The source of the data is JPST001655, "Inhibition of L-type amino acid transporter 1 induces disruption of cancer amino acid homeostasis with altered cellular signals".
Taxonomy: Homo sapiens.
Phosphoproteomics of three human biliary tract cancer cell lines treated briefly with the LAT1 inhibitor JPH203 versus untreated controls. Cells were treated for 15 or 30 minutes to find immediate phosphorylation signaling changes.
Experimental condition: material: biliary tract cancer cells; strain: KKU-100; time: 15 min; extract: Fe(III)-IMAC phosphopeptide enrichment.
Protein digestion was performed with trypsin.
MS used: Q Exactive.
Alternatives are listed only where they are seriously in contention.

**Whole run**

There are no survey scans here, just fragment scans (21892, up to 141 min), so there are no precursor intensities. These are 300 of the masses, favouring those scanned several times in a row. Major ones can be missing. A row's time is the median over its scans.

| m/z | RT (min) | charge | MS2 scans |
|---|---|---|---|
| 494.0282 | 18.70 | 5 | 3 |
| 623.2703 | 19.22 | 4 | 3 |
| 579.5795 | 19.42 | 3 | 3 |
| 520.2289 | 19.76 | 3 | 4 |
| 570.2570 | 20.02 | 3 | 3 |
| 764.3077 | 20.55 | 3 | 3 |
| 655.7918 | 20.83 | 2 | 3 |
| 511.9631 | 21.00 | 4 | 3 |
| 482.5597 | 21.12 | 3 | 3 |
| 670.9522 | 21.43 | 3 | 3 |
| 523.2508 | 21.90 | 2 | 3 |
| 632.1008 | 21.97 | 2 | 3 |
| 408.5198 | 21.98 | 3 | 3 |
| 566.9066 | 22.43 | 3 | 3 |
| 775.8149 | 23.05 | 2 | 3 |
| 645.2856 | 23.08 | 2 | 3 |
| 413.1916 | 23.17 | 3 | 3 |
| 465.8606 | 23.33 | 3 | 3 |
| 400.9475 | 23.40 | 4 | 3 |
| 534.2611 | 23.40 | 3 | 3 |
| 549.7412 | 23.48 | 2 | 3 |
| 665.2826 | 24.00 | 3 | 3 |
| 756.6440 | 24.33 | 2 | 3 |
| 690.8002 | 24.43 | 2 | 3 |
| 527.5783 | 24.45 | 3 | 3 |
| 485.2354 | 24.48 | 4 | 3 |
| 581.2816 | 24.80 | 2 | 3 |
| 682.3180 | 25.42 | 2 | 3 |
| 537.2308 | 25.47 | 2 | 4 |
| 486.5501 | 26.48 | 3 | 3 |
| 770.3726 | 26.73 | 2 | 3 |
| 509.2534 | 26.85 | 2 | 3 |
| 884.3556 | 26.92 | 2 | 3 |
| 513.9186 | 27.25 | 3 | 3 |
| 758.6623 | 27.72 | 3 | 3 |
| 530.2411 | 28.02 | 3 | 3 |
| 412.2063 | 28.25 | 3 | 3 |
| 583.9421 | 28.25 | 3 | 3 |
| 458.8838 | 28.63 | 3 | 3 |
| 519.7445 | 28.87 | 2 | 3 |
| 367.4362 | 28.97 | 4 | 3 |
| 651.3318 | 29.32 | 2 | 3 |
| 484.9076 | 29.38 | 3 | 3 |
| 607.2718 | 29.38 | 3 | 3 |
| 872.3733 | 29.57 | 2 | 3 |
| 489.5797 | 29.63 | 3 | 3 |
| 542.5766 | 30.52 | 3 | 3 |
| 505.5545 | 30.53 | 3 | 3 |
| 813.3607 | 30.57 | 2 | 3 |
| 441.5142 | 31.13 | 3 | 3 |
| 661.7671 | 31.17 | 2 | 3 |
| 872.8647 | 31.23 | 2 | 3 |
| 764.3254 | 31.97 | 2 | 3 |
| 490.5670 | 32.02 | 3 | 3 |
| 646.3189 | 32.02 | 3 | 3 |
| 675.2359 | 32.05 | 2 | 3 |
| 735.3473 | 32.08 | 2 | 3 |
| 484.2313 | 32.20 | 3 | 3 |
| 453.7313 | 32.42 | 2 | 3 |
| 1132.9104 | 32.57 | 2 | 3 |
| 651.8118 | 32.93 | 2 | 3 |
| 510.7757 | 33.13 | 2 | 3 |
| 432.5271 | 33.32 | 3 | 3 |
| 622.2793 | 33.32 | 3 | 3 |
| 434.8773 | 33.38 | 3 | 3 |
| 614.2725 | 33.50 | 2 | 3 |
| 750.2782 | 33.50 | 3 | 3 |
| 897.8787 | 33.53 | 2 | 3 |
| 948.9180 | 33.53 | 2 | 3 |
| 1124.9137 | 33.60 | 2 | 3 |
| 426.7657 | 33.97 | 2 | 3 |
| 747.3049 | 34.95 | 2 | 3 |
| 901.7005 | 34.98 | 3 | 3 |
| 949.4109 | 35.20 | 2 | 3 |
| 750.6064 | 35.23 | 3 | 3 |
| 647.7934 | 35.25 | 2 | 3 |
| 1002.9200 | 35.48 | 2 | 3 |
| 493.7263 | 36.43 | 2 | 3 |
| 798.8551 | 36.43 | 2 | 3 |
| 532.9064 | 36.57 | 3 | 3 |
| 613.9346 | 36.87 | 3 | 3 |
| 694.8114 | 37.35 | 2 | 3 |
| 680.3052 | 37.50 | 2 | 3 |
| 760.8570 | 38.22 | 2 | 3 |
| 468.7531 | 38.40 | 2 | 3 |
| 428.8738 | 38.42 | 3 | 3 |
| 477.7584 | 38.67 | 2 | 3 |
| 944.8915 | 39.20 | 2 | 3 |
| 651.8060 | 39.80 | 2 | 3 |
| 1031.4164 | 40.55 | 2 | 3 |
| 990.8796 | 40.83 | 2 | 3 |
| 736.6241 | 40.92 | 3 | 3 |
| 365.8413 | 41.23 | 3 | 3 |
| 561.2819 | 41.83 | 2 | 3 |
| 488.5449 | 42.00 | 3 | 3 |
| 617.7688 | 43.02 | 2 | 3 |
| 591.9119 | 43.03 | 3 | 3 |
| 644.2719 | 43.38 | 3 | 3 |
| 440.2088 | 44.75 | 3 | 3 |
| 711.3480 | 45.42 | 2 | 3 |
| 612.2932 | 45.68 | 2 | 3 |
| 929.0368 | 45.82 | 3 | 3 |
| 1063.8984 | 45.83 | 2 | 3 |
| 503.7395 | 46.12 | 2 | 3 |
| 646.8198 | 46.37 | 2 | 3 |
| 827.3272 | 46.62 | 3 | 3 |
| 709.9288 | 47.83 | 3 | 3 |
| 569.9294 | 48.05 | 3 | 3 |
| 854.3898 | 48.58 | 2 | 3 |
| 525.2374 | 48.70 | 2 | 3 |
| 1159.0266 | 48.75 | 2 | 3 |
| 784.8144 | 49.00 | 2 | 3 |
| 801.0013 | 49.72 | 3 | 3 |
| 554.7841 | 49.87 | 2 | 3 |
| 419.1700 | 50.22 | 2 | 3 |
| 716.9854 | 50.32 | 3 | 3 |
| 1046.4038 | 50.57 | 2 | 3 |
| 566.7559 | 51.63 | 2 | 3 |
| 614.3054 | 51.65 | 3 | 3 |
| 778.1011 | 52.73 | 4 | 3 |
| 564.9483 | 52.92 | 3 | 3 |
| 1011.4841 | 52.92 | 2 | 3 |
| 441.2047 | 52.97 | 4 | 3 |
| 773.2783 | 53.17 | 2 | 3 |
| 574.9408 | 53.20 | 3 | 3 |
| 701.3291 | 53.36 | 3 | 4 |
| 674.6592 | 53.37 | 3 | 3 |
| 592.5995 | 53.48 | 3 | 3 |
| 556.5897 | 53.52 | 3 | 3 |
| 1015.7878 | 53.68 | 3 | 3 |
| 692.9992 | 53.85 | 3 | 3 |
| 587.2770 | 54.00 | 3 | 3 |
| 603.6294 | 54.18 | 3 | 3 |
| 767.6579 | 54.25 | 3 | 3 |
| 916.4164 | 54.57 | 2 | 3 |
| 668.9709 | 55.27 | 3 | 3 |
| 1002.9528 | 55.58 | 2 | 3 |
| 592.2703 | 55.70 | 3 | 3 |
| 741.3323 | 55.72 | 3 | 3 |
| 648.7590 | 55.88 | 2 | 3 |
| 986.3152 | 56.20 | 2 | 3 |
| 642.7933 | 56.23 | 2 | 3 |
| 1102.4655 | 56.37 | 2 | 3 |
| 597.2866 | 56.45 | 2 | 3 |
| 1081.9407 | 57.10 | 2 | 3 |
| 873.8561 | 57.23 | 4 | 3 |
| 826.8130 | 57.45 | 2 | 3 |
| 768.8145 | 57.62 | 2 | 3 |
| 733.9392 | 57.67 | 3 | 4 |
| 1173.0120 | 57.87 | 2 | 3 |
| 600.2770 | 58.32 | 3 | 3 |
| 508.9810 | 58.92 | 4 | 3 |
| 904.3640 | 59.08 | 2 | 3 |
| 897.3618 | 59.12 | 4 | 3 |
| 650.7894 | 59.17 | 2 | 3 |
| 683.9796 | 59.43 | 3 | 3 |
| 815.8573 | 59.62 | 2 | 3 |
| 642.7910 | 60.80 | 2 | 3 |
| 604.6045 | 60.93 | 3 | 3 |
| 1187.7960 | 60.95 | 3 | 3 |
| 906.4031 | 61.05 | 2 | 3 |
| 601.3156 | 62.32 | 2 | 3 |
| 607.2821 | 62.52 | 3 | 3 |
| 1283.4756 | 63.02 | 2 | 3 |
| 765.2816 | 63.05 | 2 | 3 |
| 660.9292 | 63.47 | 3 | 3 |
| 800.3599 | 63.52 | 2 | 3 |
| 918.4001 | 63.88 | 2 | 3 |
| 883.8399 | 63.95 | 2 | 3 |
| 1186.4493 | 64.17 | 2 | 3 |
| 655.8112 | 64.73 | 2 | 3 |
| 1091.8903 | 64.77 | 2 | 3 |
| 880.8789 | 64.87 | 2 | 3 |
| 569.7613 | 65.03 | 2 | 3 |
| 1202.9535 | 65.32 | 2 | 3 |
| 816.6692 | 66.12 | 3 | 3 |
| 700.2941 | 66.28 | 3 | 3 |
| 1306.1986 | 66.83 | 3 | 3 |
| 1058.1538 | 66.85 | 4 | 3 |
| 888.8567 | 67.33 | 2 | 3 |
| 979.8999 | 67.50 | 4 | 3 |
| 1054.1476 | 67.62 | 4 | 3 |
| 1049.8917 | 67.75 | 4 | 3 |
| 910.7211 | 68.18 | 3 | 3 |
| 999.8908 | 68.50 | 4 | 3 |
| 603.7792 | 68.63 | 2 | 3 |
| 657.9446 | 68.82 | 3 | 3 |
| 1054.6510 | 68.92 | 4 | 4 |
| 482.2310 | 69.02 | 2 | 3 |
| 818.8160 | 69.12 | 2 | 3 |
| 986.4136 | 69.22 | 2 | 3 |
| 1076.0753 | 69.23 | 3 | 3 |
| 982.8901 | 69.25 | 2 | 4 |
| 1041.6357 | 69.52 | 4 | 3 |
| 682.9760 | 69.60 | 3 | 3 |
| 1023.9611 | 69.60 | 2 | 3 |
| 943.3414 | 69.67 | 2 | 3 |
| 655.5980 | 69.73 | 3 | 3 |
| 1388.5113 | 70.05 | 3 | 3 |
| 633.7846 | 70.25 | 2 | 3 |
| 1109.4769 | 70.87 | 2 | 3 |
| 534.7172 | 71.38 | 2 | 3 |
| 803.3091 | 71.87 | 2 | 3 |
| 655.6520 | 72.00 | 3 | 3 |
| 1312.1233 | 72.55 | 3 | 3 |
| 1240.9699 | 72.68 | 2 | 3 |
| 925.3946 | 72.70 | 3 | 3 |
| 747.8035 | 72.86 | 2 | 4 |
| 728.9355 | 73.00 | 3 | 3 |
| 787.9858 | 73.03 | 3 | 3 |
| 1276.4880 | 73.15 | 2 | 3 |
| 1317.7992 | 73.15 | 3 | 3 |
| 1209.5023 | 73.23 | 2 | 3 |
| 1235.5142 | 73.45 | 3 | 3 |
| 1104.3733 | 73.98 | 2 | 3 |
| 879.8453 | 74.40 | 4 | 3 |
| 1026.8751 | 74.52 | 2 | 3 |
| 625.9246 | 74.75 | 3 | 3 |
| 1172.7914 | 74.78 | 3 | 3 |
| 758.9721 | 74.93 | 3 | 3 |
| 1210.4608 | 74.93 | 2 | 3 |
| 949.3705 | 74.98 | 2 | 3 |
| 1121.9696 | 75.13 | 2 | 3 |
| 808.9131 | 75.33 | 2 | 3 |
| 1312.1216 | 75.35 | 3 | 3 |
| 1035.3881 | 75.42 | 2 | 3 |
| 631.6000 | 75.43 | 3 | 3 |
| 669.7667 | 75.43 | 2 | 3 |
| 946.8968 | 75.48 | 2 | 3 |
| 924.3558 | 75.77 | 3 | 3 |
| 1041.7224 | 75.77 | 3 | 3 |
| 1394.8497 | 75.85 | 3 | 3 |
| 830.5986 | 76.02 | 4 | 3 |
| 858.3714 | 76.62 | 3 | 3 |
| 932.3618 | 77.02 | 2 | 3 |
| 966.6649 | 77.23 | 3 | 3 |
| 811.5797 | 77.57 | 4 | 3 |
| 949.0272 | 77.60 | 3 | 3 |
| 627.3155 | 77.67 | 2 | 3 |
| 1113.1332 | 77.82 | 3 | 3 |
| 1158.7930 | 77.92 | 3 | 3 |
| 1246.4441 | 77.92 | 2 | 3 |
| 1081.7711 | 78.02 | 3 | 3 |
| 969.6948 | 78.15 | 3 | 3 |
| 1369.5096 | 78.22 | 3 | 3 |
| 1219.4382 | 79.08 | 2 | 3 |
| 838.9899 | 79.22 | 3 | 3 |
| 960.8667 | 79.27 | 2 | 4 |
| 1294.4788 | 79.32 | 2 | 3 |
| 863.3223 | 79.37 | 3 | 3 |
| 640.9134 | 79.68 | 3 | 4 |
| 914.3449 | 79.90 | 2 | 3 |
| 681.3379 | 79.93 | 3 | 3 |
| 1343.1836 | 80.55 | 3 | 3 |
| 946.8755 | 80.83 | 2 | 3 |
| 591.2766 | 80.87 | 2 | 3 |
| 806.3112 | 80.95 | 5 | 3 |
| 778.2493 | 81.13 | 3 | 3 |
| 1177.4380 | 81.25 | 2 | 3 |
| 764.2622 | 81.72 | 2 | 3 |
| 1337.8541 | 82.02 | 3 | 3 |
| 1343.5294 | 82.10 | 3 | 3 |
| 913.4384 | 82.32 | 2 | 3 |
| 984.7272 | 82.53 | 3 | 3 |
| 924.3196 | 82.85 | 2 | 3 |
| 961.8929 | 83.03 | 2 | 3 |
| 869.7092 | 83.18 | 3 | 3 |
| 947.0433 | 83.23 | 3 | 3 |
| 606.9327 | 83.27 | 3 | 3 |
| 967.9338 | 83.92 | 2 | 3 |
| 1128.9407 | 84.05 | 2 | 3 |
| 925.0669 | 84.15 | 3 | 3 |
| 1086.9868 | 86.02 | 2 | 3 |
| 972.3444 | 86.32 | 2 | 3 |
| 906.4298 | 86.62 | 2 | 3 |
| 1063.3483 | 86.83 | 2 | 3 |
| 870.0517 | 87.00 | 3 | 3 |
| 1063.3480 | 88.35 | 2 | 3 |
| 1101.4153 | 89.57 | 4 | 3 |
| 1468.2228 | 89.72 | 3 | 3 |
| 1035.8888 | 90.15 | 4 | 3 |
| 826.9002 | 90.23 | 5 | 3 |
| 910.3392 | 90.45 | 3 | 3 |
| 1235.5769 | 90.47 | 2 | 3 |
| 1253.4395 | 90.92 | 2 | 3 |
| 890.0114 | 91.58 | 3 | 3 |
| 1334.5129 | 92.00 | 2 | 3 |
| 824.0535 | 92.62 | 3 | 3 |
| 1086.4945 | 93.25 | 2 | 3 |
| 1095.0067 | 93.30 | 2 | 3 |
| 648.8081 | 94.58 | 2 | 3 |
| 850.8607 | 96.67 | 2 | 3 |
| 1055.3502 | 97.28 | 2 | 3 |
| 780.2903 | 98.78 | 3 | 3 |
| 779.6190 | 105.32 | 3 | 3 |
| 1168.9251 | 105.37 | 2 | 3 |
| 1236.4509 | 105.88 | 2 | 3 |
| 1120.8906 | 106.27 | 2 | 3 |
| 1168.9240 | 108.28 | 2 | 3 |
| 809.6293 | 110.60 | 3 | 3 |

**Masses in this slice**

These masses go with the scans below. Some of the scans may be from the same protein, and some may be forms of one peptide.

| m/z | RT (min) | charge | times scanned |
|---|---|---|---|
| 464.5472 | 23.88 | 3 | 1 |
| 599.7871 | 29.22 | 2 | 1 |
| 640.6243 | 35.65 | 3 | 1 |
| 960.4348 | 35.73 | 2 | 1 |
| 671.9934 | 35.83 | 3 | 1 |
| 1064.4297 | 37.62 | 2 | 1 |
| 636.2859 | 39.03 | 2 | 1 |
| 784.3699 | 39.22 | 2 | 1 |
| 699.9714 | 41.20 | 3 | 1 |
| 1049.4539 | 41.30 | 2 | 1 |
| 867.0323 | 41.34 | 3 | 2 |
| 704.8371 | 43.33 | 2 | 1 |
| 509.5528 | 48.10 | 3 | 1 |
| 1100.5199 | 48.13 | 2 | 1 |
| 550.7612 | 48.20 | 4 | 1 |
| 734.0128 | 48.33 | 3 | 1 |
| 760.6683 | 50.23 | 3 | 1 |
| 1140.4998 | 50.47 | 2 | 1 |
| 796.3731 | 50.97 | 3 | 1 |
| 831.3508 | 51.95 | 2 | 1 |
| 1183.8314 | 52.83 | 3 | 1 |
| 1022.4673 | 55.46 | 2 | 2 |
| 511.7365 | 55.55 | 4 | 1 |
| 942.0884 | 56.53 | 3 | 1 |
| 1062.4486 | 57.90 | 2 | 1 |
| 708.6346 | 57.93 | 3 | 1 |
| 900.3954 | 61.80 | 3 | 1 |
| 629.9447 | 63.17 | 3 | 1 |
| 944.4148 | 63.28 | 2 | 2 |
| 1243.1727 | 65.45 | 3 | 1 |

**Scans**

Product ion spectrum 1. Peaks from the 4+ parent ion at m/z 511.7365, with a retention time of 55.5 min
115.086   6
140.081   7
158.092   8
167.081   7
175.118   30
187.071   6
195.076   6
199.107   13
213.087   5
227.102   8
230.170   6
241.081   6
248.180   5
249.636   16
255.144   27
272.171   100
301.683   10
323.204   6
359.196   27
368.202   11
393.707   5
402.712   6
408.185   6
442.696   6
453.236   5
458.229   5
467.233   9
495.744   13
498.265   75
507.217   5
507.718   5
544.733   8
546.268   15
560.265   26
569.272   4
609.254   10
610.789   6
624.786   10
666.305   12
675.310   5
Interpreted peaks: y1 +R 175.118; y2 +P 272.171; y4 +PE 498.265; y4++ 249.636; b4++ 408.185; b7++ +SEG 544.733; b8++ +E 609.254; y1-NH3 158.092; y2-NH3 255.144; b3-H3PO4++ 301.683; b4-H3PO4++ 359.196; b5-H3PO4++ 402.712; b5-H2O++ 442.696; b6-H3PO4++ 467.233; b6-H2O++ 507.217; b7-H3PO4++ 495.744; b8-H3PO4++ 560.265; b9-H3PO4++ 624.786; b10-H3PO4++ 675.310; int. EG 187.071; int. PE-CO 199.107; int. PE 227.102; tag ion 230.170; b6-H2O++ isotope 507.718
Top hit: [TMT6plex]-RFS[Phospho]DSEGEETVPEPR (95%)
Protein: Battenin (CLN3, Q13286)

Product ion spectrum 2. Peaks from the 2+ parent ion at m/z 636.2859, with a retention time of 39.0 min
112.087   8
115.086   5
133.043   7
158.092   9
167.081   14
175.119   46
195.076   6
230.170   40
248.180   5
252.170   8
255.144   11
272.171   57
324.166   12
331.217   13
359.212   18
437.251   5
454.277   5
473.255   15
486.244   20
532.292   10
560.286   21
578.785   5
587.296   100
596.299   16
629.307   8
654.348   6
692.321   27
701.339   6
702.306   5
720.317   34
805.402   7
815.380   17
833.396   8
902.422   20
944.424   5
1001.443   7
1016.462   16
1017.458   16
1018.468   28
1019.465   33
Interpreted peaks: y1 +R 175.119; y2 +P 272.171; b1 +[TMT6plex]-E 359.212; b2 +N 473.255; b3 +S 560.286; b4 +C[Carbamidomethyl] 720.317; b5 +L 833.396; y1-NH3 158.092; y2-NH3 255.144; y4-H3PO4 454.277; y6-H3PO4 701.339; b4-H2O 702.306; b6-H3PO4 902.422; a1 331.217; a3 532.292; a4 692.321; a5 805.402; prec-H3PO4++ 587.296; Imm-R-NH3 112.087; Imm-C(cam) 133.043; tag ion 230.170
Top hit: [TMT6plex]-ENSC[Carbamidomethyl]LS[Phospho]PR (99%)
Protein: Dedicator of cytokinesis protein 4 (DOCK4, Q8N1I0)

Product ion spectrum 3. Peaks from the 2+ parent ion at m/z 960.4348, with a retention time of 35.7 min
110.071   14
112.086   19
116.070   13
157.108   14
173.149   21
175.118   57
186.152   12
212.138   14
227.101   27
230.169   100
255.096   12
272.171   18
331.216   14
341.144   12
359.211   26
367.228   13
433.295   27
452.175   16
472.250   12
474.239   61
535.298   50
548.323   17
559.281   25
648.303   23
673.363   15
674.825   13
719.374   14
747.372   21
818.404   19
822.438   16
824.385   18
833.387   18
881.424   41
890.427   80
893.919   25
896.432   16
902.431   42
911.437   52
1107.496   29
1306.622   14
Interpreted peaks: y1 +R 175.118; b1 +[TMT6plex]-E 359.211; b2 +D 474.239; b4 +SS 648.303; b5 +V 747.372; b6 +A 818.404; b9 +SSD 1107.496; y1-H2O 157.108; y4-H3PO4 472.250; y5-H3PO4 559.281; y13-H3PO4++ 674.825; b14-H3PO4++ 824.385; a1 331.216; a5 719.374; prec-H3PO4++ 911.437; Imm-R-NH3 112.086; tag ion 230.169
Top hit: [TMT6plex]-EDSSVASSDRSS[Phospho]VER (75%); alternatively [TMT6plex]-EDSSVASSDRS[Phospho]SVER (20%)
The peaks do not settle the modification site.
Protein: Transcription regulator protein BACH1 (BACH1, O14867)

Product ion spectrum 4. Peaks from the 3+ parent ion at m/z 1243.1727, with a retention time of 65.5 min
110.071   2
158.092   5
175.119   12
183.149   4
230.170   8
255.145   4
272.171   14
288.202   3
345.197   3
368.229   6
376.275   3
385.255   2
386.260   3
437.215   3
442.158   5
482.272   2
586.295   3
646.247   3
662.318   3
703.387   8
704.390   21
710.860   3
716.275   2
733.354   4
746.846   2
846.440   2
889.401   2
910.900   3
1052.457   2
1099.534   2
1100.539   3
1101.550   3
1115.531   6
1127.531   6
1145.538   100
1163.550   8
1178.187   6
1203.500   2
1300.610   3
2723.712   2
Interpreted peaks: y1 +R 175.119; y2 +P 272.171; y5 +GQE 586.295; y8 +SSE 889.401; y10 +PI 1099.534; y13 +GGS 1300.610; b4 662.318; b5 +A 733.354; b6 +L 846.440; b11++ 746.846; y1-NH3 158.092; y2-NH3 255.145; tag ion 230.170; y10 isotope 1100.539; y10 2nd isotope 1101.550
Top hit: [TMT6plex]-ESESALMEDRDES[Phospho]EVS[Phospho]DEGGSPISSEGQEPR (65%); alternatively [TMT6plex]-ESESALMEDRDESEVS[Phospho]DEGGS[Phospho]PISSEGQEPR (10%); alternatively [TMT6plex]-ESESALMEDRDES[Phospho]EVSDEGGS[Phospho]PISSEGQEPR (10%)
The peaks do not settle the modification site.
Protein: Cyclin-G-associated kinase (GAK, O14976)

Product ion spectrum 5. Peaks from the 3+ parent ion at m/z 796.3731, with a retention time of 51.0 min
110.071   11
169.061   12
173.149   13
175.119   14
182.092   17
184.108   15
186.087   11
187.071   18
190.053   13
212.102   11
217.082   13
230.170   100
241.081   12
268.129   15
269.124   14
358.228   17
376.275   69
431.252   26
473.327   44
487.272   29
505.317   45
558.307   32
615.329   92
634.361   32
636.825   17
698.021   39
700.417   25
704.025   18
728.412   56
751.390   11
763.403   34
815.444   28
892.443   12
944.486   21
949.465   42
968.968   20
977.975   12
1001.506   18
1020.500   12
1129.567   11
Interpreted peaks: y1 +K[TMT6plex] 376.275; y2 +E 505.317; y3 +E 634.361; y4 +E 763.403; y5 +E 892.443; y6 +G 949.465; y7 +A 1020.500; b1 +[TMT6plex]-Q 358.228; b2 +E 487.272; b3 +A 558.307; b4 +G 615.329; b5 +I 728.412; b6 +S 815.444; b7 +E 944.486; b8 +G 1001.506; b9 +Q 1129.567; a5 700.417; int. EG-H2O 169.061; int. GQ 186.087; int. EG 187.071; int. SE 217.082; tag ion 230.170
Top hit: [TMT6plex]-QEAGISEGQGT[Phospho]AGEEEEK[TMT6plex] (99%)
Protein: Density-regulated protein (DENR, O43583)

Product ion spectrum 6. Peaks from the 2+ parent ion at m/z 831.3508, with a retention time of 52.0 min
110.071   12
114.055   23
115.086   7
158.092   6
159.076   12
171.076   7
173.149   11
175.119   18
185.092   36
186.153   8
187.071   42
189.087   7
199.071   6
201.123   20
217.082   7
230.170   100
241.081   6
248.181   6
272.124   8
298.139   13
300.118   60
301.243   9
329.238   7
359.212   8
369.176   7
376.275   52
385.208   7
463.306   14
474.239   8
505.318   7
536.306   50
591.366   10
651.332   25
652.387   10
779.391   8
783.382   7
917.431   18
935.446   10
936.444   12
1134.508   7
Interpreted peaks: y1 +K[TMT6plex] 376.275; y2 +C[Carbamidomethyl] 536.306; y3 +D 651.332; y5 +GA 779.391; b1 +[Acetyl]-A 114.055; b2 +A 185.092; b3 +D 300.118; y7-H3PO4 935.446; a3 272.124; tag ion 230.170
Top hit: [Acetyl]-AADISESS[Phospho]GADC[Carbamidomethyl]K[TMT6plex] (50%); alternatively [Acetyl]-AADISES[Phospho]SGADC[Carbamidomethyl]K[TMT6plex] (45%)
The peaks do not settle the modification site.
Protein: Density-regulated protein (DENR, O43583)

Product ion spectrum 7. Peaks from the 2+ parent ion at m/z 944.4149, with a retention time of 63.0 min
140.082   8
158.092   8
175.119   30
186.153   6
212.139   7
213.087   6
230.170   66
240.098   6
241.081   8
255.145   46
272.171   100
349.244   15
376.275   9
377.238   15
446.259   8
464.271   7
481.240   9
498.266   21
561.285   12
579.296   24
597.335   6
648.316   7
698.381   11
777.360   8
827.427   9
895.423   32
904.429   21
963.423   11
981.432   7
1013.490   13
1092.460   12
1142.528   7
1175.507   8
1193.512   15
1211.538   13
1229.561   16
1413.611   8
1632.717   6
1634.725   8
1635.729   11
Compared with scan 1, this peptide measures about 156.10 Da lighter. Recurring here: scan 1's y1, y2 and y4.
Interpreted peaks: y1 +R 175.119; y2 +P 272.171; y4 +PE 498.266; y5 +V 597.335; y6 +T 698.381; y7 +E 827.427; y9 +GE 1013.490; y10 +E 1142.528; b1 +[TMT6plex]-F 377.238; b2 +S 464.271; b3 +D 579.296; y1-NH3 158.092; y2-NH3 255.145; y4-NH3 481.240; y13-H3PO4 1413.611; b2-H2O 446.259; b3-H2O 561.285; b4-H3PO4 648.316; b5-H3PO4 777.360; b7-H3PO4 963.423; b8-H3PO4 1092.460; b9-H3PO4 1193.512; a1 349.244; prec-H3PO4++ 895.423; tag ion 230.170
Top hit: [TMT6plex]-FSDS[Phospho]EGEETVPEPR (98%)
Protein: Battenin (CLN3, Q13286)

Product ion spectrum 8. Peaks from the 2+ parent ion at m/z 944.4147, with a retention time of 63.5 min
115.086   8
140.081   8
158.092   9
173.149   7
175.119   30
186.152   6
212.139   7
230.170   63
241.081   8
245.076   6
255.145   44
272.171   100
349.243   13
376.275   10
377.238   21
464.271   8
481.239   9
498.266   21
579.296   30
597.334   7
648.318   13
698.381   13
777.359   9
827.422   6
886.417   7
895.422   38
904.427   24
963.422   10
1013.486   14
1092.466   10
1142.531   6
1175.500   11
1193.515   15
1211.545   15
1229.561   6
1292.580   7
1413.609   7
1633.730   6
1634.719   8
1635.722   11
Same precursor as scan 7. Shared peaks include that scan's y1, y2, y4, y5, y6, y7, y9 and y10.
Interpreted peaks: y1 +R 175.119; y2 +P 272.171; y4 +PE 498.266; y5 +V 597.334; y6 +T 698.381; y7 +E 827.422; y9 +GE 1013.486; y10 +E 1142.531; b1 +[TMT6plex]-F 377.238; b2 +S 464.271; b3 +D 579.296; y1-NH3 158.092; y2-NH3 255.145; y4-NH3 481.239; y11-H3PO4 1211.545; y13-H3PO4 1413.609; b4-H3PO4 648.318; b5-H3PO4 777.359; b7-H3PO4 963.422; b8-H3PO4 1092.466; b9-H3PO4 1193.515; b10-H3PO4 1292.580; a1 349.243; prec-H3PO4++ 895.422; tag ion 230.170
Top hit: [TMT6plex]-FSDS[Phospho]EGEETVPEPR (99%)
Protein: Battenin (CLN3, Q13286)

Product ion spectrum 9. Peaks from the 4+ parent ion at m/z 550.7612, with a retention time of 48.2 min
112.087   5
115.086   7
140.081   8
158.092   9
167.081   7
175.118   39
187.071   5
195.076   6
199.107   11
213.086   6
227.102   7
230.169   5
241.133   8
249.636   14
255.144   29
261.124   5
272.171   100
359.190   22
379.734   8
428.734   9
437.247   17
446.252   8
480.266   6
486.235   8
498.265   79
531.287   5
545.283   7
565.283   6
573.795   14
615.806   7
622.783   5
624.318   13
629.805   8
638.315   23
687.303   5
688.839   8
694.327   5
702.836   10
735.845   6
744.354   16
Compared with scan 1, the neutral mass is about 156.10 Da heavier. Shared peaks include scan 1's y1, y2, y4 and y4++. Moved by the same mass, divided by the ion's charge: scan 1's b4++ to 486.235 (b5++ here), b7++ to 622.783 (b8++ here), b8++ to 687.303 (b9++ here).
Interpreted peaks: y1 +R 175.118; y2 +P 272.171; y4 +PE 498.265; y4++ 249.636; b5++ 486.235; b8++ +SEG 622.783; b9++ +E 687.303; y1-NH3 158.092; y2-NH3 255.144; b4-H3PO4++ 379.734; b5-H3PO4++ 437.247; b7-H3PO4++ 545.283; b8-H3PO4++ 573.795; b9-H3PO4++ 638.315; b10-H3PO4++ 702.836; int. EG 187.071; int. PE-CO 199.107; int. PE 227.102; Imm-R-NH3 112.087; tag ion 230.169
Top hit: [TMT6plex]-RRFS[Phospho]DSEGEETVPEPR (98%)
Protein: Battenin (CLN3, Q13286)

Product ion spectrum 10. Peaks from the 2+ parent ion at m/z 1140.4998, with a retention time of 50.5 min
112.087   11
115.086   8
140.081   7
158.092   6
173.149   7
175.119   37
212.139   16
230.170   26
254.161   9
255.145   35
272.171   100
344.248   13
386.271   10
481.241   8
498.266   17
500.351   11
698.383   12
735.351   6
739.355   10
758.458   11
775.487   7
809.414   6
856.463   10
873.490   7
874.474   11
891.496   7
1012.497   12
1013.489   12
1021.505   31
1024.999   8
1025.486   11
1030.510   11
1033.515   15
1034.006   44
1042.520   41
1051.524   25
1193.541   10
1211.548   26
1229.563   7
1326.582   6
Relative to scan 9, this peptide measures about 79.97 Da heavier. Shared peaks include that scan's y1, y2 and y4.
Interpreted peaks: y1 +R 175.119; y2 +P 272.171; y4 +PE 498.266; y6 +TV 698.383; y9 +GEE 1013.489; b1 +[TMT6plex]-R 386.271; y1-NH3 158.092; y2-H2O 254.161; y2-NH3 255.145; y4-NH3 481.241; y7-H2O 809.414; y11-H3PO4 1211.548; y12-H3PO4 1326.582; b4-H3PO4 758.458; b5-H3PO4 873.490; Imm-R-NH3 112.087; tag ion 230.170
Top hit: [TMT6plex]-RRFS[Phospho]DS[Phospho]EGEETVPEPR (98%)
Protein: Battenin (CLN3, Q13286)

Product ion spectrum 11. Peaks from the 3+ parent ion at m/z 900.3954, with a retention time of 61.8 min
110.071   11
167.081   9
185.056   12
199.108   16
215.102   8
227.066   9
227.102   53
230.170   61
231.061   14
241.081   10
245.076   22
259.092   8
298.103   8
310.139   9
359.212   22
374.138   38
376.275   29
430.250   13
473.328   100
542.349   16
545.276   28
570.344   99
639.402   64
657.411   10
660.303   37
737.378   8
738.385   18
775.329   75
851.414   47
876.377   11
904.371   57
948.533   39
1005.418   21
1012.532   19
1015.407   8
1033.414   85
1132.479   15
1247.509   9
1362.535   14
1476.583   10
Interpreted peaks: y1 +K[TMT6plex] 376.275; y2 +P 473.328; y4 +PS[Phospho] 737.378; b1 +[TMT6plex]-E 359.212; b2 +A 430.250; b3 +D 545.276; b4 +D 660.303; b5 +D 775.329; b6 +E 904.371; b7 +E 1033.414; b8 +V 1132.479; b9 +D 1247.509; b10 +D 1362.535; b11 +N 1476.583; y3-H3PO4 542.349; y4-H3PO4 639.402; y7-H3PO4 1012.532; b7-H2O 1015.407; a6 876.377; a7 1005.418; int. PE-CO 199.108; int. VD 215.102; int. DE-H2O 227.066; int. PE 227.102; int. DD 231.061; int. EE-H2O 241.081; int. DE 245.076; int. EE 259.092; int. PEM[Oxidation] 374.138; tag ion 230.170
Top hit: [TMT6plex]-EADDDEEVDDNIPEM[Oxidation]PS[Phospho]PK[TMT6plex] (99%)
Protein: DNA (cytosine-5)-methyltransferase 1 (DNMT1, P26358)

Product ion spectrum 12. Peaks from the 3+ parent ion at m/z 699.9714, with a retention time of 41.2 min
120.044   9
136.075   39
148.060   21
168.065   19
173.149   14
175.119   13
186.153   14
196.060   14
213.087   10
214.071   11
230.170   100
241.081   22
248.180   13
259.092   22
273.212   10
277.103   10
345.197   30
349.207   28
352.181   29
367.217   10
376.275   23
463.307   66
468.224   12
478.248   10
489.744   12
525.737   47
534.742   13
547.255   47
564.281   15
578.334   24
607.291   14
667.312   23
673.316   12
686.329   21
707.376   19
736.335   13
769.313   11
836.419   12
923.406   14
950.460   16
Interpreted peaks: y1 +K[TMT6plex] 376.275; y2 +S 463.307; y3 +D 578.334; y4 +E 707.376; y5 +E 836.419; y6 +N 950.460; b1 +[TMT6plex]-D 345.197; b3 +SD 547.255; b4++ +R 352.181; b4-NH3 686.329; b6-H3PO4++ 468.224; b7-H3PO4++ 525.737; b11-H3PO4++ 769.313; prec-H3PO4+++ 667.312; int. EE-H2O 241.081; int. EE 259.092; Imm-Y 136.075; tag ion 230.170
Top hit: [TMT6plex]-DSDRYS[Phospho]DNEEDSK[TMT6plex] (99%)
Protein: Lamina-associated polypeptide 2, isoforms beta/gamma (TMPO, P42167)

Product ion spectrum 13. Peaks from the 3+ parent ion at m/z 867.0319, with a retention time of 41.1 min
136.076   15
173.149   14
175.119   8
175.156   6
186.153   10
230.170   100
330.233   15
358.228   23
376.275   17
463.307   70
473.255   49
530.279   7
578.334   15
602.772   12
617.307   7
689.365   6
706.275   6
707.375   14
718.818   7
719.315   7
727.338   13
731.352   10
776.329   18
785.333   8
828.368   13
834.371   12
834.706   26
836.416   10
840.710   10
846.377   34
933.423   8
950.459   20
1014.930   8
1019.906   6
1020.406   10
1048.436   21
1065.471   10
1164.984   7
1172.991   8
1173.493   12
Against scan 12, this peptide measures about 501.18 Da heavier. The peaks in common include that scan's y1, y2, y3, y4, y5 and y6. Shifted by that mass, divided by the ion's charge: that scan's b1 to 846.377 (b6 here), b3 to 1048.436 (b8 here), b4++ to 602.772 (b9++ here).
Interpreted peaks: y1 +K[TMT6plex] 376.275; y2 +S 463.307; y3 +D 578.334; y4 +E 707.375; y5 +E 836.416; y6 +N 950.459; y10++ 776.329; b1 +[TMT6plex]-Q 358.228; b2 +N[Deamidated] 473.255; b3 +G 530.279; b4 +S 617.307; b5 +N 731.352; b6 +D 846.377; b8 +SD 1048.436; b9++ +R 602.772; y4-H2O 689.365; b6-H2O 828.368; a1 330.233; prec-H3PO4+++ 834.371; Imm-Y 136.076; tag ion 230.170; prec-H3PO4+++ isotope 834.706
Top hit: [TMT6plex]-QN[Deamidated]GSNDSDRY[Phospho]SDNEEDSK[TMT6plex] (90%)
Protein: Lamina-associated polypeptide 2, isoforms beta/gamma (TMPO, P42167)

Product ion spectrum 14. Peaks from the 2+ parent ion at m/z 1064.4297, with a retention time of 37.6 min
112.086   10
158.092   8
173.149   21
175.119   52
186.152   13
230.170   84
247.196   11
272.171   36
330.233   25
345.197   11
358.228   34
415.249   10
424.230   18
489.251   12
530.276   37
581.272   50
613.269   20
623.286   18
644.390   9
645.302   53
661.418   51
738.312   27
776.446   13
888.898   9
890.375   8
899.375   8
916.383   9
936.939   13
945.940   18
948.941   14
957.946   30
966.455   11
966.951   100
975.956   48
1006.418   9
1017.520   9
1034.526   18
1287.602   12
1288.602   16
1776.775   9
Interpreted peaks: y1 +R 175.119; y3 +K[TMT6plex]E 661.418; y4 +D 776.446; y6 +EE 1034.526; b1 +[TMT6plex]-Q 358.228; b2 +G 415.249; b3 +D 530.276; b4 +D 645.302; y1-NH3 158.092; y3-NH3 644.390; a1 330.233; Imm-R-NH3 112.086; tag ion 230.170
Top hit: [TMT6plex]-QGDDS[Phospho]S[Phospho]DEEDK[TMT6plex]ER (99%)
Protein: Syntaxin-4 (STX4, Q12846)

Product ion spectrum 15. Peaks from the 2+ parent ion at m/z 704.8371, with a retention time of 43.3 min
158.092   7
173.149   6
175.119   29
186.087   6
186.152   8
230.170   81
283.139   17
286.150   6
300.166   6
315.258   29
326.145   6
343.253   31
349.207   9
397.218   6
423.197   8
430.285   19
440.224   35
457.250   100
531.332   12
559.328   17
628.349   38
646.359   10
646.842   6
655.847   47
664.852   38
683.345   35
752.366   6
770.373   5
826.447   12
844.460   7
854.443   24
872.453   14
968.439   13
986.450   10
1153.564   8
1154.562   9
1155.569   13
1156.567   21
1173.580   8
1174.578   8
Interpreted peaks: y1 +R 175.119; y4 +PGQ 457.250; y6 +PE 683.345; b1 +[TMT6plex]-I 343.253; b2 +S 430.285; b3 +E 559.328; y1-NH3 158.092; y2-NH3 286.150; y4-NH3 440.224; y7-H3PO4 752.366; y9-H3PO4 968.439; b4-H3PO4 628.349; b6-H3PO4 854.443; a1 315.258; a3 531.332; prec-H3PO4++ 655.847; int. GQ 186.087; int. PGQ 283.139; tag ion 230.170
Top hit: [TMT6plex]-ISES[Phospho]PEPGQR (99%)
Protein: Transcription regulator protein BACH1 (BACH1, O14867)

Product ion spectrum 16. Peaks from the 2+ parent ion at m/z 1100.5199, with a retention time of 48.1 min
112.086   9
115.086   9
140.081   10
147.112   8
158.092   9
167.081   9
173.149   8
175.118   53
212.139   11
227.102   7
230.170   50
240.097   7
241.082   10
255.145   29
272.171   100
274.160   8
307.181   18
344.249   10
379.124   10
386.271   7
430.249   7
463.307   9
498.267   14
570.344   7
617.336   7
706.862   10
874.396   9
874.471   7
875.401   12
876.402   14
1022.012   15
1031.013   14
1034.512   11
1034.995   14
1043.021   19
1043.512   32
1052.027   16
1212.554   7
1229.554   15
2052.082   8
Interpreted peaks: y1 +R 175.118; y2 +P 272.171; y4 +PE 498.267; y11 1229.554; b1 +[TMT6plex]-R 386.271; y1-NH3 158.092; y2-NH3 255.145; Imm-R-NH3 112.086; tag ion 230.170
Top hit: [TMT6plex]-RRFS[Phospho]DSEGEETVPEPR (45%); alternatively [TMT6plex]-RRFSDS[Phospho]EGEETVPEPR (35%); alternatively [TMT6plex]-RRFSDSEGEET[Phospho]VPEPR (10%)
The peaks do not settle the modification site.
Protein: Battenin (CLN3, Q13286)

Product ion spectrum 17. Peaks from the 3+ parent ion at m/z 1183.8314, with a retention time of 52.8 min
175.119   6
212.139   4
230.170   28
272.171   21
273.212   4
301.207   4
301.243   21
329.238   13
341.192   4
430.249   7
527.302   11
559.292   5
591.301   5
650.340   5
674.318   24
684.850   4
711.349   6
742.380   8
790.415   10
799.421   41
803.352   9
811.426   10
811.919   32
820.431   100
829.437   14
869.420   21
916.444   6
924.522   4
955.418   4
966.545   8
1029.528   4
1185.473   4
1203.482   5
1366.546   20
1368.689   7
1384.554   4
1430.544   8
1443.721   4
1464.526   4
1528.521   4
Interpreted peaks: no assignments
Top hit: no reliable match

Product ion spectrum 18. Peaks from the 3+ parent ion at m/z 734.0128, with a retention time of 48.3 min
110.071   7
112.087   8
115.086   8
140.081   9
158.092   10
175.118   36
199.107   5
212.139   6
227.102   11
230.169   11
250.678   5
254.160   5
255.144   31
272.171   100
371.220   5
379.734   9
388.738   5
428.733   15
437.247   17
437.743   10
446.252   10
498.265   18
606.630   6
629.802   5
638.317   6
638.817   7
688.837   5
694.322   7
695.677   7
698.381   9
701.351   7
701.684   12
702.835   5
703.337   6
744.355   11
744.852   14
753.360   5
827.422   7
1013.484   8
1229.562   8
Same neutral mass as scan 9, at another charge and at about the same time. Recurring here: scan 9's y1, y2 and y4.
Interpreted peaks: y1 +R 175.118; y2 +P 272.171; y4 +PE 498.265; y6 +TV 698.381; y7 +E 827.422; y9 +GE 1013.484; y11 +SE 1229.562; y1-NH3 158.092; y2-H2O 254.160; y2-NH3 255.144; b4-H3PO4++ 379.734; b5-H3PO4++ 437.247; b9-H3PO4++ 638.317; b10-H3PO4++ 702.835; b11-H3PO4++ 753.360; prec-H3PO4+++ 701.351; int. PE-CO 199.107; int. PE 227.102; Imm-R-NH3 112.087; tag ion 230.169; b9-H3PO4++ isotope 638.817; prec-H3PO4+++ isotope 701.684; b10-H3PO4++ isotope 703.337
Top hit: [TMT6plex]-RRFS[Phospho]DSEGEETVPEPR (95%)
Protein: Battenin (CLN3, Q13286)

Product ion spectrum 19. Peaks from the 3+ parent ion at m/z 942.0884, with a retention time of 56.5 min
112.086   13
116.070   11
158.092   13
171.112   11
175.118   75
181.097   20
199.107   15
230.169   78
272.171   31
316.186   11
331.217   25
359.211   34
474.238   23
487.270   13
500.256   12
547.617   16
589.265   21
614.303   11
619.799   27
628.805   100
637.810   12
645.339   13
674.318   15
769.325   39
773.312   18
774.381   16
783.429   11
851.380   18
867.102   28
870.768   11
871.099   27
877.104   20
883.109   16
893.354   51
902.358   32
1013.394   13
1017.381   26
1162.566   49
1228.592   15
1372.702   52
Interpreted peaks: y1 +R 175.118; y8 851.380; y11 +PTI 1162.566; y13 +PL 1372.702; b1 +[TMT6plex]-E 359.211; b2 +Q 487.270; b4 +GT 645.339; b5 +E 774.381; y1-NH3 158.092; b7-H3PO4++ 500.256; a1 331.217; Imm-R-NH3 112.086; tag ion 230.169
Top hit: [TMT6plex]-EQGTES[Phospho]RSST[Phospho]PLPTISSSAENTR (45%); alternatively [TMT6plex]-EQGTES[Phospho]RSS[Phospho]TPLPTISSSAENTR (10%); alternatively [TMT6plex]-EQGTES[Phospho]RS[Phospho]STPLPTISSSAENTR (10%); alternatively [TMT6plex]-EQGTESRS[Phospho]ST[Phospho]PLPTISSSAENTR (10%)
The peaks do not settle the modification site.
Protein: Lamina-associated polypeptide 2, isoforms beta/gamma (TMPO, P42167), if the peptide is right

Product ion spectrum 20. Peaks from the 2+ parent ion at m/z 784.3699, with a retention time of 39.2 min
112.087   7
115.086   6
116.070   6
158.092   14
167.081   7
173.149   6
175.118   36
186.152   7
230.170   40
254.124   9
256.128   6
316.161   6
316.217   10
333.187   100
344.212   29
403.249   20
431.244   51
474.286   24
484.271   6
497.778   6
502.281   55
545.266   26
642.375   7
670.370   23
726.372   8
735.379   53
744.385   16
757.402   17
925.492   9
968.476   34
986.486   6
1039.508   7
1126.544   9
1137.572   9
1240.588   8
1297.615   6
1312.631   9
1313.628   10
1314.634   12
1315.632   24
Interpreted peaks: y1 +R 175.118; y3 +GT 333.187; y5 +PD 545.266; b1 +[TMT6plex]-N 344.212; b2 +S 431.244; b3 +A 502.281; b5 +PA 670.370; b6 +S 757.402; y1-NH3 158.092; y3-NH3 316.161; y10-H3PO4 968.476; y11-H3PO4 1039.508; y12-H3PO4 1126.544; b3-H2O 484.271; b8-H3PO4 925.492; b10-H3PO4 1137.572; a1 316.217; a2 403.249; a3 474.286; a5 642.375; prec-H3PO4++ 735.379; int. SAP 256.128; Imm-R-NH3 112.087; tag ion 230.170
Top hit: [TMT6plex]-NSAPASVS[Phospho]PDGTR (99%)
Protein: Dedicator of cytokinesis protein 4 (DOCK4, Q8N1I0)

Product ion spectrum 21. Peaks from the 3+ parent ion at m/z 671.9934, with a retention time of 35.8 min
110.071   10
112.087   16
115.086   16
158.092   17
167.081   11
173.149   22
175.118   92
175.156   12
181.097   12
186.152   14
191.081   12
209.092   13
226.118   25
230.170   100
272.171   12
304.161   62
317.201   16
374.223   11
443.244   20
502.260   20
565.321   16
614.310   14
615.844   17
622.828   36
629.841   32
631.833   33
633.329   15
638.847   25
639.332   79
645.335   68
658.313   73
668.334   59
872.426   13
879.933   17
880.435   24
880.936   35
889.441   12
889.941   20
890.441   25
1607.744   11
Interpreted peaks: y1 +R 175.118; y2 +E 304.161; y5 +PQE 658.313; b1 +[TMT6plex]-S 317.201; b2 +G 374.223; b9++ 614.310; y1-NH3 158.092; b3-H3PO4 443.244; b9-H3PO4++ 565.321; b10-H3PO4++ 629.841; prec-H3PO4+++ 639.332; Imm-R-NH3 112.087; tag ion 230.170
Top hit: [TMT6plex]-SGS[Phospho]GGGSAK[TMT6plex]EPQEER (75%); alternatively [TMT6plex]-SGSGGGS[Phospho]AK[TMT6plex]EPQEER (20%)
The peaks do not settle the modification site.
Protein: Serine/threonine-protein kinase WNK1 (WNK1, Q9H4A3)

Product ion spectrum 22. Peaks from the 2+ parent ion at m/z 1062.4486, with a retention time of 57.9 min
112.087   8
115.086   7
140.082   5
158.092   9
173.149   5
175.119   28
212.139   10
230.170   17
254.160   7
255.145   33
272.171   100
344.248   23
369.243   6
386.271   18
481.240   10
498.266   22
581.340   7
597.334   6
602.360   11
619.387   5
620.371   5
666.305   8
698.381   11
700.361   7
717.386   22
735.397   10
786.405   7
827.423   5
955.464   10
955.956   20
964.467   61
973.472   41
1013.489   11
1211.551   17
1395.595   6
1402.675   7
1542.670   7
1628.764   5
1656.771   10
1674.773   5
Against scan 1, this peptide measures about 79.97 Da heavier. Shared peaks include scan 1's y1, y2 and y4.
Interpreted peaks: y1 +R 175.119; y2 +P 272.171; y4 +PE 498.266; y5 +V 597.334; y6 +T 698.381; y7 +E 827.423; y9 +GE 1013.489; b1 +[TMT6plex]-R 386.271; y1-NH3 158.092; y2-H2O 254.160; y2-NH3 255.145; y4-NH3 481.240; y11-H3PO4 1211.551; b3-H3PO4 602.360; b4-H3PO4 717.386; Imm-R-NH3 112.087; tag ion 230.170
Top hit: [TMT6plex]-RFS[Phospho]DS[Phospho]EGEETVPEPR (99%)
Protein: Battenin (CLN3, Q13286)

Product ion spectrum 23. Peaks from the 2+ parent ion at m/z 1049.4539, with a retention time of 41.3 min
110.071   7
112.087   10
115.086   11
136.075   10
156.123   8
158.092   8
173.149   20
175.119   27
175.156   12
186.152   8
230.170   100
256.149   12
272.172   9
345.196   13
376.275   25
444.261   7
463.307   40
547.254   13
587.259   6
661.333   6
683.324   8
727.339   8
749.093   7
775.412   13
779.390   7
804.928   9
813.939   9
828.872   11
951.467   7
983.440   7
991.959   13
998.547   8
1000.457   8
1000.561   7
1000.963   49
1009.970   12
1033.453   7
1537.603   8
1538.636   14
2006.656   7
The same neutral mass as scan 12, at another charge and at about the same time. Recurring here: scan 12's b1, b3, y1 and y2.
Interpreted peaks: y1 +K[TMT6plex] 376.275; y2 +S 463.307; b1 +[TMT6plex]-D 345.196; b3 +SD 547.254; y10-H3PO4++ 727.339; b11-H3PO4 1537.603; prec-H3PO4++ 1000.457; Imm-R-NH3 112.087; Imm-Y 136.075; tag ion 230.170
Top hit: [TMT6plex]-DSDRYS[Phospho]DNEEDSK[TMT6plex] (70%)
Protein: Lamina-associated polypeptide 2, isoforms beta/gamma (TMPO, P42167), if the peptide is right

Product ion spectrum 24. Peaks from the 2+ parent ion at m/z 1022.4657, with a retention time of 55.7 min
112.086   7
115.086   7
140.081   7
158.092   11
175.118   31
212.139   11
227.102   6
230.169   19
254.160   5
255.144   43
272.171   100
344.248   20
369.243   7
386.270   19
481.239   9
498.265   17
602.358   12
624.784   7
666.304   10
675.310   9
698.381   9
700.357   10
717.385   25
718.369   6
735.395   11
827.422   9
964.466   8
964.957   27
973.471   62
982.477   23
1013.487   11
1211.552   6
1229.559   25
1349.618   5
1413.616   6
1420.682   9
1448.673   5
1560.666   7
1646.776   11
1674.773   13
The same neutral mass as scan 1, at another charge and at about the same time. A modification may sit on another residue here, which would move the fragments between the two sites. The peaks in common include scan 1's y1, y2 and y4.
Interpreted peaks: y1 +R 175.118; y2 +P 272.171; y4 +PE 498.265; y6 +TV 698.381; y7 +E 827.422; y9 +GE 1013.487; b1 +[TMT6plex]-R 386.270; b4 +FSD 735.395; y1-NH3 158.092; y2-H2O 254.160; y2-NH3 255.144; y4-NH3 481.239; y11-H3PO4 1211.552; y13-H3PO4 1413.616; y14-H3PO4 1560.666; b3-H2O 602.358; b4-H2O 717.385; b4-NH3 718.369; b9-H3PO4++ 624.784; b10-H3PO4 1349.618; b10-H3PO4++ 675.310; b11-H3PO4 1448.673; b13-H3PO4 1674.773; prec-H3PO4++ 973.471; int. PE 227.102; Imm-R-NH3 112.086; tag ion 230.169
Top hit: [TMT6plex]-RFSDS[Phospho]EGEETVPEPR (75%); alternatively [TMT6plex]-RFS[Phospho]DSEGEETVPEPR (25%)
The peaks do not settle the modification site.
Protein: Battenin (CLN3, Q13286)

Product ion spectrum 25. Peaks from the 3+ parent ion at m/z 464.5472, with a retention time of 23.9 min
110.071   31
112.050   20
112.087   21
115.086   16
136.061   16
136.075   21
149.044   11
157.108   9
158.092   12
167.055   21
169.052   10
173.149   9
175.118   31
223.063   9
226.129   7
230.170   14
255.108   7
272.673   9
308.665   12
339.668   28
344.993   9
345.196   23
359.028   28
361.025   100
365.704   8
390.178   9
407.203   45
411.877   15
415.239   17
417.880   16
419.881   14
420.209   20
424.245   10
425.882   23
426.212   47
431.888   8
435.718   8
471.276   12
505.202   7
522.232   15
Interpreted peaks: y1 +R 175.118; b1 +[TMT6plex]-D 345.196; b3++ +RD 308.665; y1-H2O 157.108; y1-NH3 158.092; y3-H3PO4 407.203; y4-H3PO4 522.232; y5-H3PO4++ 339.668; b5-NH3++ 435.718; prec-H3PO4+++ 431.888; Imm-R-NH3 112.087; Imm-Y 136.075; tag ion 230.170
Top hit: [TMT6plex]-DRDRDYS[Phospho]R (30%)
Protein: Ubiquitin-associated protein 2-like (UBAP2L, Q14157), if the peptide is right

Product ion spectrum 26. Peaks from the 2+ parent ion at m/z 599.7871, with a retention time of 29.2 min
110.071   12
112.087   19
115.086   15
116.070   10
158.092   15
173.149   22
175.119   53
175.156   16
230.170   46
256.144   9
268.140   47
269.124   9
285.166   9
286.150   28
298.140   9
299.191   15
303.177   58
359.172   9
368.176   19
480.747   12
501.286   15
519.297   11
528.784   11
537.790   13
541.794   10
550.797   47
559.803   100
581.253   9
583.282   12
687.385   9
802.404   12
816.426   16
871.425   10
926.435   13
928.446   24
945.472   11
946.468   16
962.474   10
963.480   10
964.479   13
Interpreted peaks: y1 +R 175.119; y2 +Q 303.177; y7 802.404; y1-NH3 158.092; y2-H2O 285.166; y2-NH3 286.150; y5-NH3 583.282; b3-H3PO4 501.286; b3-H2O 581.253; prec-H3PO4++ 550.797; int. PAE 298.140; Imm-R-NH3 112.087; tag ion 230.170
Top hit: [TMT6plex]-S[Phospho]TTPAEQR (98%)
Protein: Isoform B of Membrane cofactor protein (CD46, P15529-2) (or a close relative)

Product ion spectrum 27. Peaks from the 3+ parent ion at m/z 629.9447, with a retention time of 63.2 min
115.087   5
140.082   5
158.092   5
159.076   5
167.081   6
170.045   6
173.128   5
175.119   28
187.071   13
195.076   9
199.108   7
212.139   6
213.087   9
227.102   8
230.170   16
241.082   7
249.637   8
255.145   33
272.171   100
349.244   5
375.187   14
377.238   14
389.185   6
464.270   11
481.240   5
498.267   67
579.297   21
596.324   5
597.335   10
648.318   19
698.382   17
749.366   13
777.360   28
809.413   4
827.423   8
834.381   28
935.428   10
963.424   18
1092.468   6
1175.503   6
The same neutral mass as scan 8, at another charge and at about the same time. The peaks in common include that scan's b2, b3, y1, y2, y4, y5, y6 and y7.
Interpreted peaks: y1 +R 175.119; y2 +P 272.171; y4 +PE 498.267; y4++ 249.637; y5 +V 597.335; y6 +T 698.382; y7 +E 827.423; b1 +[TMT6plex]-F 377.238; b2 +S 464.270; b3 +D 579.297; y1-NH3 158.092; y2-NH3 255.145; y4-NH3 481.240; y7-H2O 809.413; b4-H3PO4 648.318; b5-H3PO4 777.360; b6-H3PO4 834.381; b7-H3PO4 963.424; b8-H3PO4 1092.468; a1 349.244; int. EG-CO 159.076; int. EG 187.071; int. PE-CO 199.108; int. PE 227.102; tag ion 230.170
Top hit: [TMT6plex]-FSDS[Phospho]EGEETVPEPR (99%)
Protein: Battenin (CLN3, Q13286)

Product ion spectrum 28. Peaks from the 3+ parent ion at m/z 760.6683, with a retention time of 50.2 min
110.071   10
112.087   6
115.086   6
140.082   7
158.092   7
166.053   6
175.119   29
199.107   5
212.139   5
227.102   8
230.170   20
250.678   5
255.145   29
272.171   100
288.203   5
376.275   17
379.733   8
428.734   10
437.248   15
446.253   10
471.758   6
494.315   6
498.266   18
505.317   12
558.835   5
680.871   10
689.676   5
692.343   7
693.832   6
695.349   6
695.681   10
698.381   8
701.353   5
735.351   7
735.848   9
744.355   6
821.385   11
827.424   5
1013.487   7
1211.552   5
The same neutral mass as scan 10, at another charge and at about the same time. Shared peaks include that scan's y1, y2, y4, y6 and y9.
Interpreted peaks: y1 +R 175.119; y2 +P 272.171; y4 +PE 498.266; y6 +TV 698.381; y7 +E 827.424; y9 +GE 1013.487; y1-NH3 158.092; y2-NH3 255.145; y11-H3PO4 1211.552; b4-H3PO4++ 379.733; b5-H3PO4++ 437.248; int. PE-CO 199.107; int. PE 227.102; Imm-R-NH3 112.087; tag ion 230.170
Top hit: [TMT6plex]-RRFS[Phospho]DS[Phospho]EGEETVPEPR (99%)
Protein: Battenin (CLN3, Q13286)

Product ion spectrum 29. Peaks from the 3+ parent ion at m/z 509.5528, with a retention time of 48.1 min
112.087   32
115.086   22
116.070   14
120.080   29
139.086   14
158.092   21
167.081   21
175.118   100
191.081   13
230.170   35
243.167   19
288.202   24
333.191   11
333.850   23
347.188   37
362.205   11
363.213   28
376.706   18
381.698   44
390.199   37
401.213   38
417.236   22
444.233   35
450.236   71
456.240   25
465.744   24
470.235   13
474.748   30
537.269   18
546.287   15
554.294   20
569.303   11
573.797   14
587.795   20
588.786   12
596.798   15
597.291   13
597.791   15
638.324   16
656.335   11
Interpreted peaks: y1 +R 175.118; y3 +PE 401.213; b1 +[TMT6plex]-C[Carbamidomethyl] 390.199; b2 +F 537.269; b3++ +R 347.188; y1-NH3 158.092; y4-H3PO4 470.235; y5-H3PO4 569.303; b4-H3PO4++ 381.698; a1 362.205; Imm-R-NH3 112.087; Imm-F 120.080; tag ion 230.170
Top hit: [TMT6plex]-C[Carbamidomethyl]FRS[Phospho]VS[Phospho]PER (99%)
Protein: Zinc finger protein 638 (ZNF638, Q14966)

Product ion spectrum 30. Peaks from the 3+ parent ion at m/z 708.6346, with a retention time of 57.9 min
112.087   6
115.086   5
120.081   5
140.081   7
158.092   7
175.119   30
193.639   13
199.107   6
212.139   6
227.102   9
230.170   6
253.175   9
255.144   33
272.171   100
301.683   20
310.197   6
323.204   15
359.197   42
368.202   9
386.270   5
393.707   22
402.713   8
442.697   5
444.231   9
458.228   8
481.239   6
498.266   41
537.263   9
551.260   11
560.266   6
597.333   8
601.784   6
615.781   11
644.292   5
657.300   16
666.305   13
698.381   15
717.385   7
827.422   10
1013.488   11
The same neutral mass as scan 22, in a different charge state and at about the same time. Shared peaks include that scan's b1, y1, y2, y4, y5, y6, y7 and y9.
Interpreted peaks: y1 +R 175.119; y2 +P 272.171; y4 +PE 498.266; y5 +V 597.333; y6 +T 698.381; y7 +E 827.422; y9 +GE 1013.488; b1 +[TMT6plex]-R 386.270; b1++ 193.639; y1-NH3 158.092; y2-NH3 255.144; y4-NH3 481.239; b3-H3PO4++ 301.683; b4-H3PO4 717.385; b4-H3PO4++ 359.197; b5-H3PO4++ 442.697; int. PE-CO 199.107; int. PE 227.102; Imm-R-NH3 112.087; Imm-F 120.081; tag ion 230.170
Top hit: [TMT6plex]-RFS[Phospho]DS[Phospho]EGEETVPEPR (99%)
Protein: Battenin (CLN3, Q13286)

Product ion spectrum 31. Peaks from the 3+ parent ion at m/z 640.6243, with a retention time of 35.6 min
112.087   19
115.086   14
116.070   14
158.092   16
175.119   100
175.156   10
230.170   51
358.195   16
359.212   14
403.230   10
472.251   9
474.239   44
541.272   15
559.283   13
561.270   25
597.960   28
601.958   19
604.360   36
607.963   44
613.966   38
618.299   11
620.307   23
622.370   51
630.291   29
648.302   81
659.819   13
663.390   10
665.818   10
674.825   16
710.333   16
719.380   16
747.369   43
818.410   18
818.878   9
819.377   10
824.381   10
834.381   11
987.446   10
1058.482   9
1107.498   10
Interpreted peaks: y1 +R 175.119; y3 +VE 403.230; b1 +[TMT6plex]-E 359.212; b2 +D 474.239; b3 +S 561.270; b4 +S 648.302; b5 +V 747.369; b6 +A 818.410; b9 +SSD 1107.498; y1-NH3 158.092; y4-H3PO4 472.251; y5-H3PO4 559.283; y6-H3PO4++ 358.195; y13-H3PO4++ 674.825; b4-H2O 630.291; b12-H3PO4++ 710.333; b14-H3PO4++ 824.381; a4 620.307; a5 719.380; prec-H3PO4+++ 607.963; Imm-R-NH3 112.087; tag ion 230.170
Top hit: [TMT6plex]-EDSSVASSDRSS[Phospho]VER (90%); alternatively [TMT6plex]-EDSSVASSDRS[Phospho]SVER (10%)
The peaks do not settle the modification site.
Protein: Transcription regulator protein BACH1 (BACH1, O14867)

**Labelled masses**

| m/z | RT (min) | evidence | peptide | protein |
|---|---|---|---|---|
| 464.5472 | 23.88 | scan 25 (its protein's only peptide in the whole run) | [TMT6plex]-DRDRDYS[Phospho]R (only a guess) | UBAP2L, if the peptide is right (rests on one peptide) |
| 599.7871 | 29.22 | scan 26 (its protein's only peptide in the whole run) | [TMT6plex]-S[Phospho]TTPAEQR | CD46 (or a close relative) (rests on one peptide) |
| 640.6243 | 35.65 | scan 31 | [TMT6plex]-EDSSVASSDRSS[Phospho]VER (site uncertain) | BACH1 |
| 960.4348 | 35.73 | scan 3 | [TMT6plex]-EDSSVASSDRSS[Phospho]VER (site uncertain) | BACH1 |
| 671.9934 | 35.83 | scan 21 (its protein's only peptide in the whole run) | [TMT6plex]-SGS[Phospho]GGGSAK[TMT6plex]EPQEER (site uncertain) | WNK1 (rests on one peptide) |
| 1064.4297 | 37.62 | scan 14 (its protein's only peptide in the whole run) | [TMT6plex]-QGDDS[Phospho]S[Phospho]DEEDK[TMT6plex]ER | STX4 (rests on one peptide) |
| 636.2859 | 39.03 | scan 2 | [TMT6plex]-ENSC[Carbamidomethyl]LS[Phospho]PR | DOCK4 |
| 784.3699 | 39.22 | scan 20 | [TMT6plex]-NSAPASVS[Phospho]PDGTR | DOCK4 |
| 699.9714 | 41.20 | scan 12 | [TMT6plex]-DSDRYS[Phospho]DNEEDSK[TMT6plex] | TMPO |
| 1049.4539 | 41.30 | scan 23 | [TMT6plex]-DSDRYS[Phospho]DNEEDSK[TMT6plex] (uncertain) | TMPO, if the peptide is right |
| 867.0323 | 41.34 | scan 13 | [TMT6plex]-QN[Deamidated]GSNDSDRY[Phospho]SDNEEDSK[TMT6plex] | TMPO |
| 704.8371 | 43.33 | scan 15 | [TMT6plex]-ISES[Phospho]PEPGQR | BACH1 |
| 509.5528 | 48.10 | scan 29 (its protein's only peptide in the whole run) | [TMT6plex]-C[Carbamidomethyl]FRS[Phospho]VS[Phospho]PER | ZNF638 (rests on one peptide) |
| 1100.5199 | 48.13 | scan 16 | [TMT6plex]-RRFS[Phospho]DSEGEETVPEPR (site uncertain) | CLN3 |
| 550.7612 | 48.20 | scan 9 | [TMT6plex]-RRFS[Phospho]DSEGEETVPEPR | CLN3 |
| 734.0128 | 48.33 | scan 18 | [TMT6plex]-RRFS[Phospho]DSEGEETVPEPR | CLN3 |
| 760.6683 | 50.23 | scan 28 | [TMT6plex]-RRFS[Phospho]DS[Phospho]EGEETVPEPR | CLN3 |
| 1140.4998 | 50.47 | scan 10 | [TMT6plex]-RRFS[Phospho]DS[Phospho]EGEETVPEPR | CLN3 |
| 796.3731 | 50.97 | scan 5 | [TMT6plex]-QEAGISEGQGT[Phospho]AGEEEEK[TMT6plex] | DENR |
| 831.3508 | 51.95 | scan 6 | [Acetyl]-AADISESS[Phospho]GADC[Carbamidomethyl]K[TMT6plex] (site uncertain) | DENR |
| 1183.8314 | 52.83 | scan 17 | unknown | - |
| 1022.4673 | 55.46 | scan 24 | [TMT6plex]-RFSDS[Phospho]EGEETVPEPR (site uncertain) | CLN3 |
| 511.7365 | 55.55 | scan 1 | [TMT6plex]-RFS[Phospho]DSEGEETVPEPR | CLN3 |
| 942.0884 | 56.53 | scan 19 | [TMT6plex]-EQGTES[Phospho]RSST[Phospho]PLPTISSSAENTR (only a guess) | TMPO, if the peptide is right |
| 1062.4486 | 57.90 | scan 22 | [TMT6plex]-RFS[Phospho]DS[Phospho]EGEETVPEPR | CLN3 |
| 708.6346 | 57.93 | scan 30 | [TMT6plex]-RFS[Phospho]DS[Phospho]EGEETVPEPR | CLN3 |
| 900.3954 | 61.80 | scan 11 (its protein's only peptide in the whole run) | [TMT6plex]-EADDDEEVDDNIPEM[Oxidation]PS[Phospho]PK[TMT6plex] | DNMT1 (rests on one peptide) |
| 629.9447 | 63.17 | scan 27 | [TMT6plex]-FSDS[Phospho]EGEETVPEPR | CLN3 |
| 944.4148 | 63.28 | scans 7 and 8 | [TMT6plex]-FSDS[Phospho]EGEETVPEPR | CLN3 |
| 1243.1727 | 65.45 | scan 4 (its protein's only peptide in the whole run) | [TMT6plex]-ESESALMEDRDES[Phospho]EVS[Phospho]DEGGSPISSEGQEPR (site uncertain) | GAK (rests on one peptide) |

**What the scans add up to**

- Scans 1, 7, 8, 9, 10, 16, 18, 22, 24, 27, 28 and 30: 3 peptides of Battenin (CLN3, Q13286). These scans cover residues 9-24 of its 438 residues.
- Scans 2 and 20: 2 peptides of Dedicator of cytokinesis protein 4 (DOCK4, Q8N1I0). These scans cover residues 1613-1625 and 1712-1719 of its 1966 residues.
- Scans 3, 15 and 31: 2 peptides of Transcription regulator protein BACH1 (BACH1, O14867). These scans cover residues 377-391 and 442-451 of its 736 residues.
- Scans 5 and 6: 2 peptides of Density-regulated protein (DENR, O43583). These scans cover residues 2-14 and 76-93 of its 198 residues.
- Scans 12 and 13: 2 peptides of Lamina-associated polypeptide 2, isoforms beta/gamma (TMPO, P42167). These scans cover residues 174-191 of its 454 residues. Scans 19 and 23 may belong here too.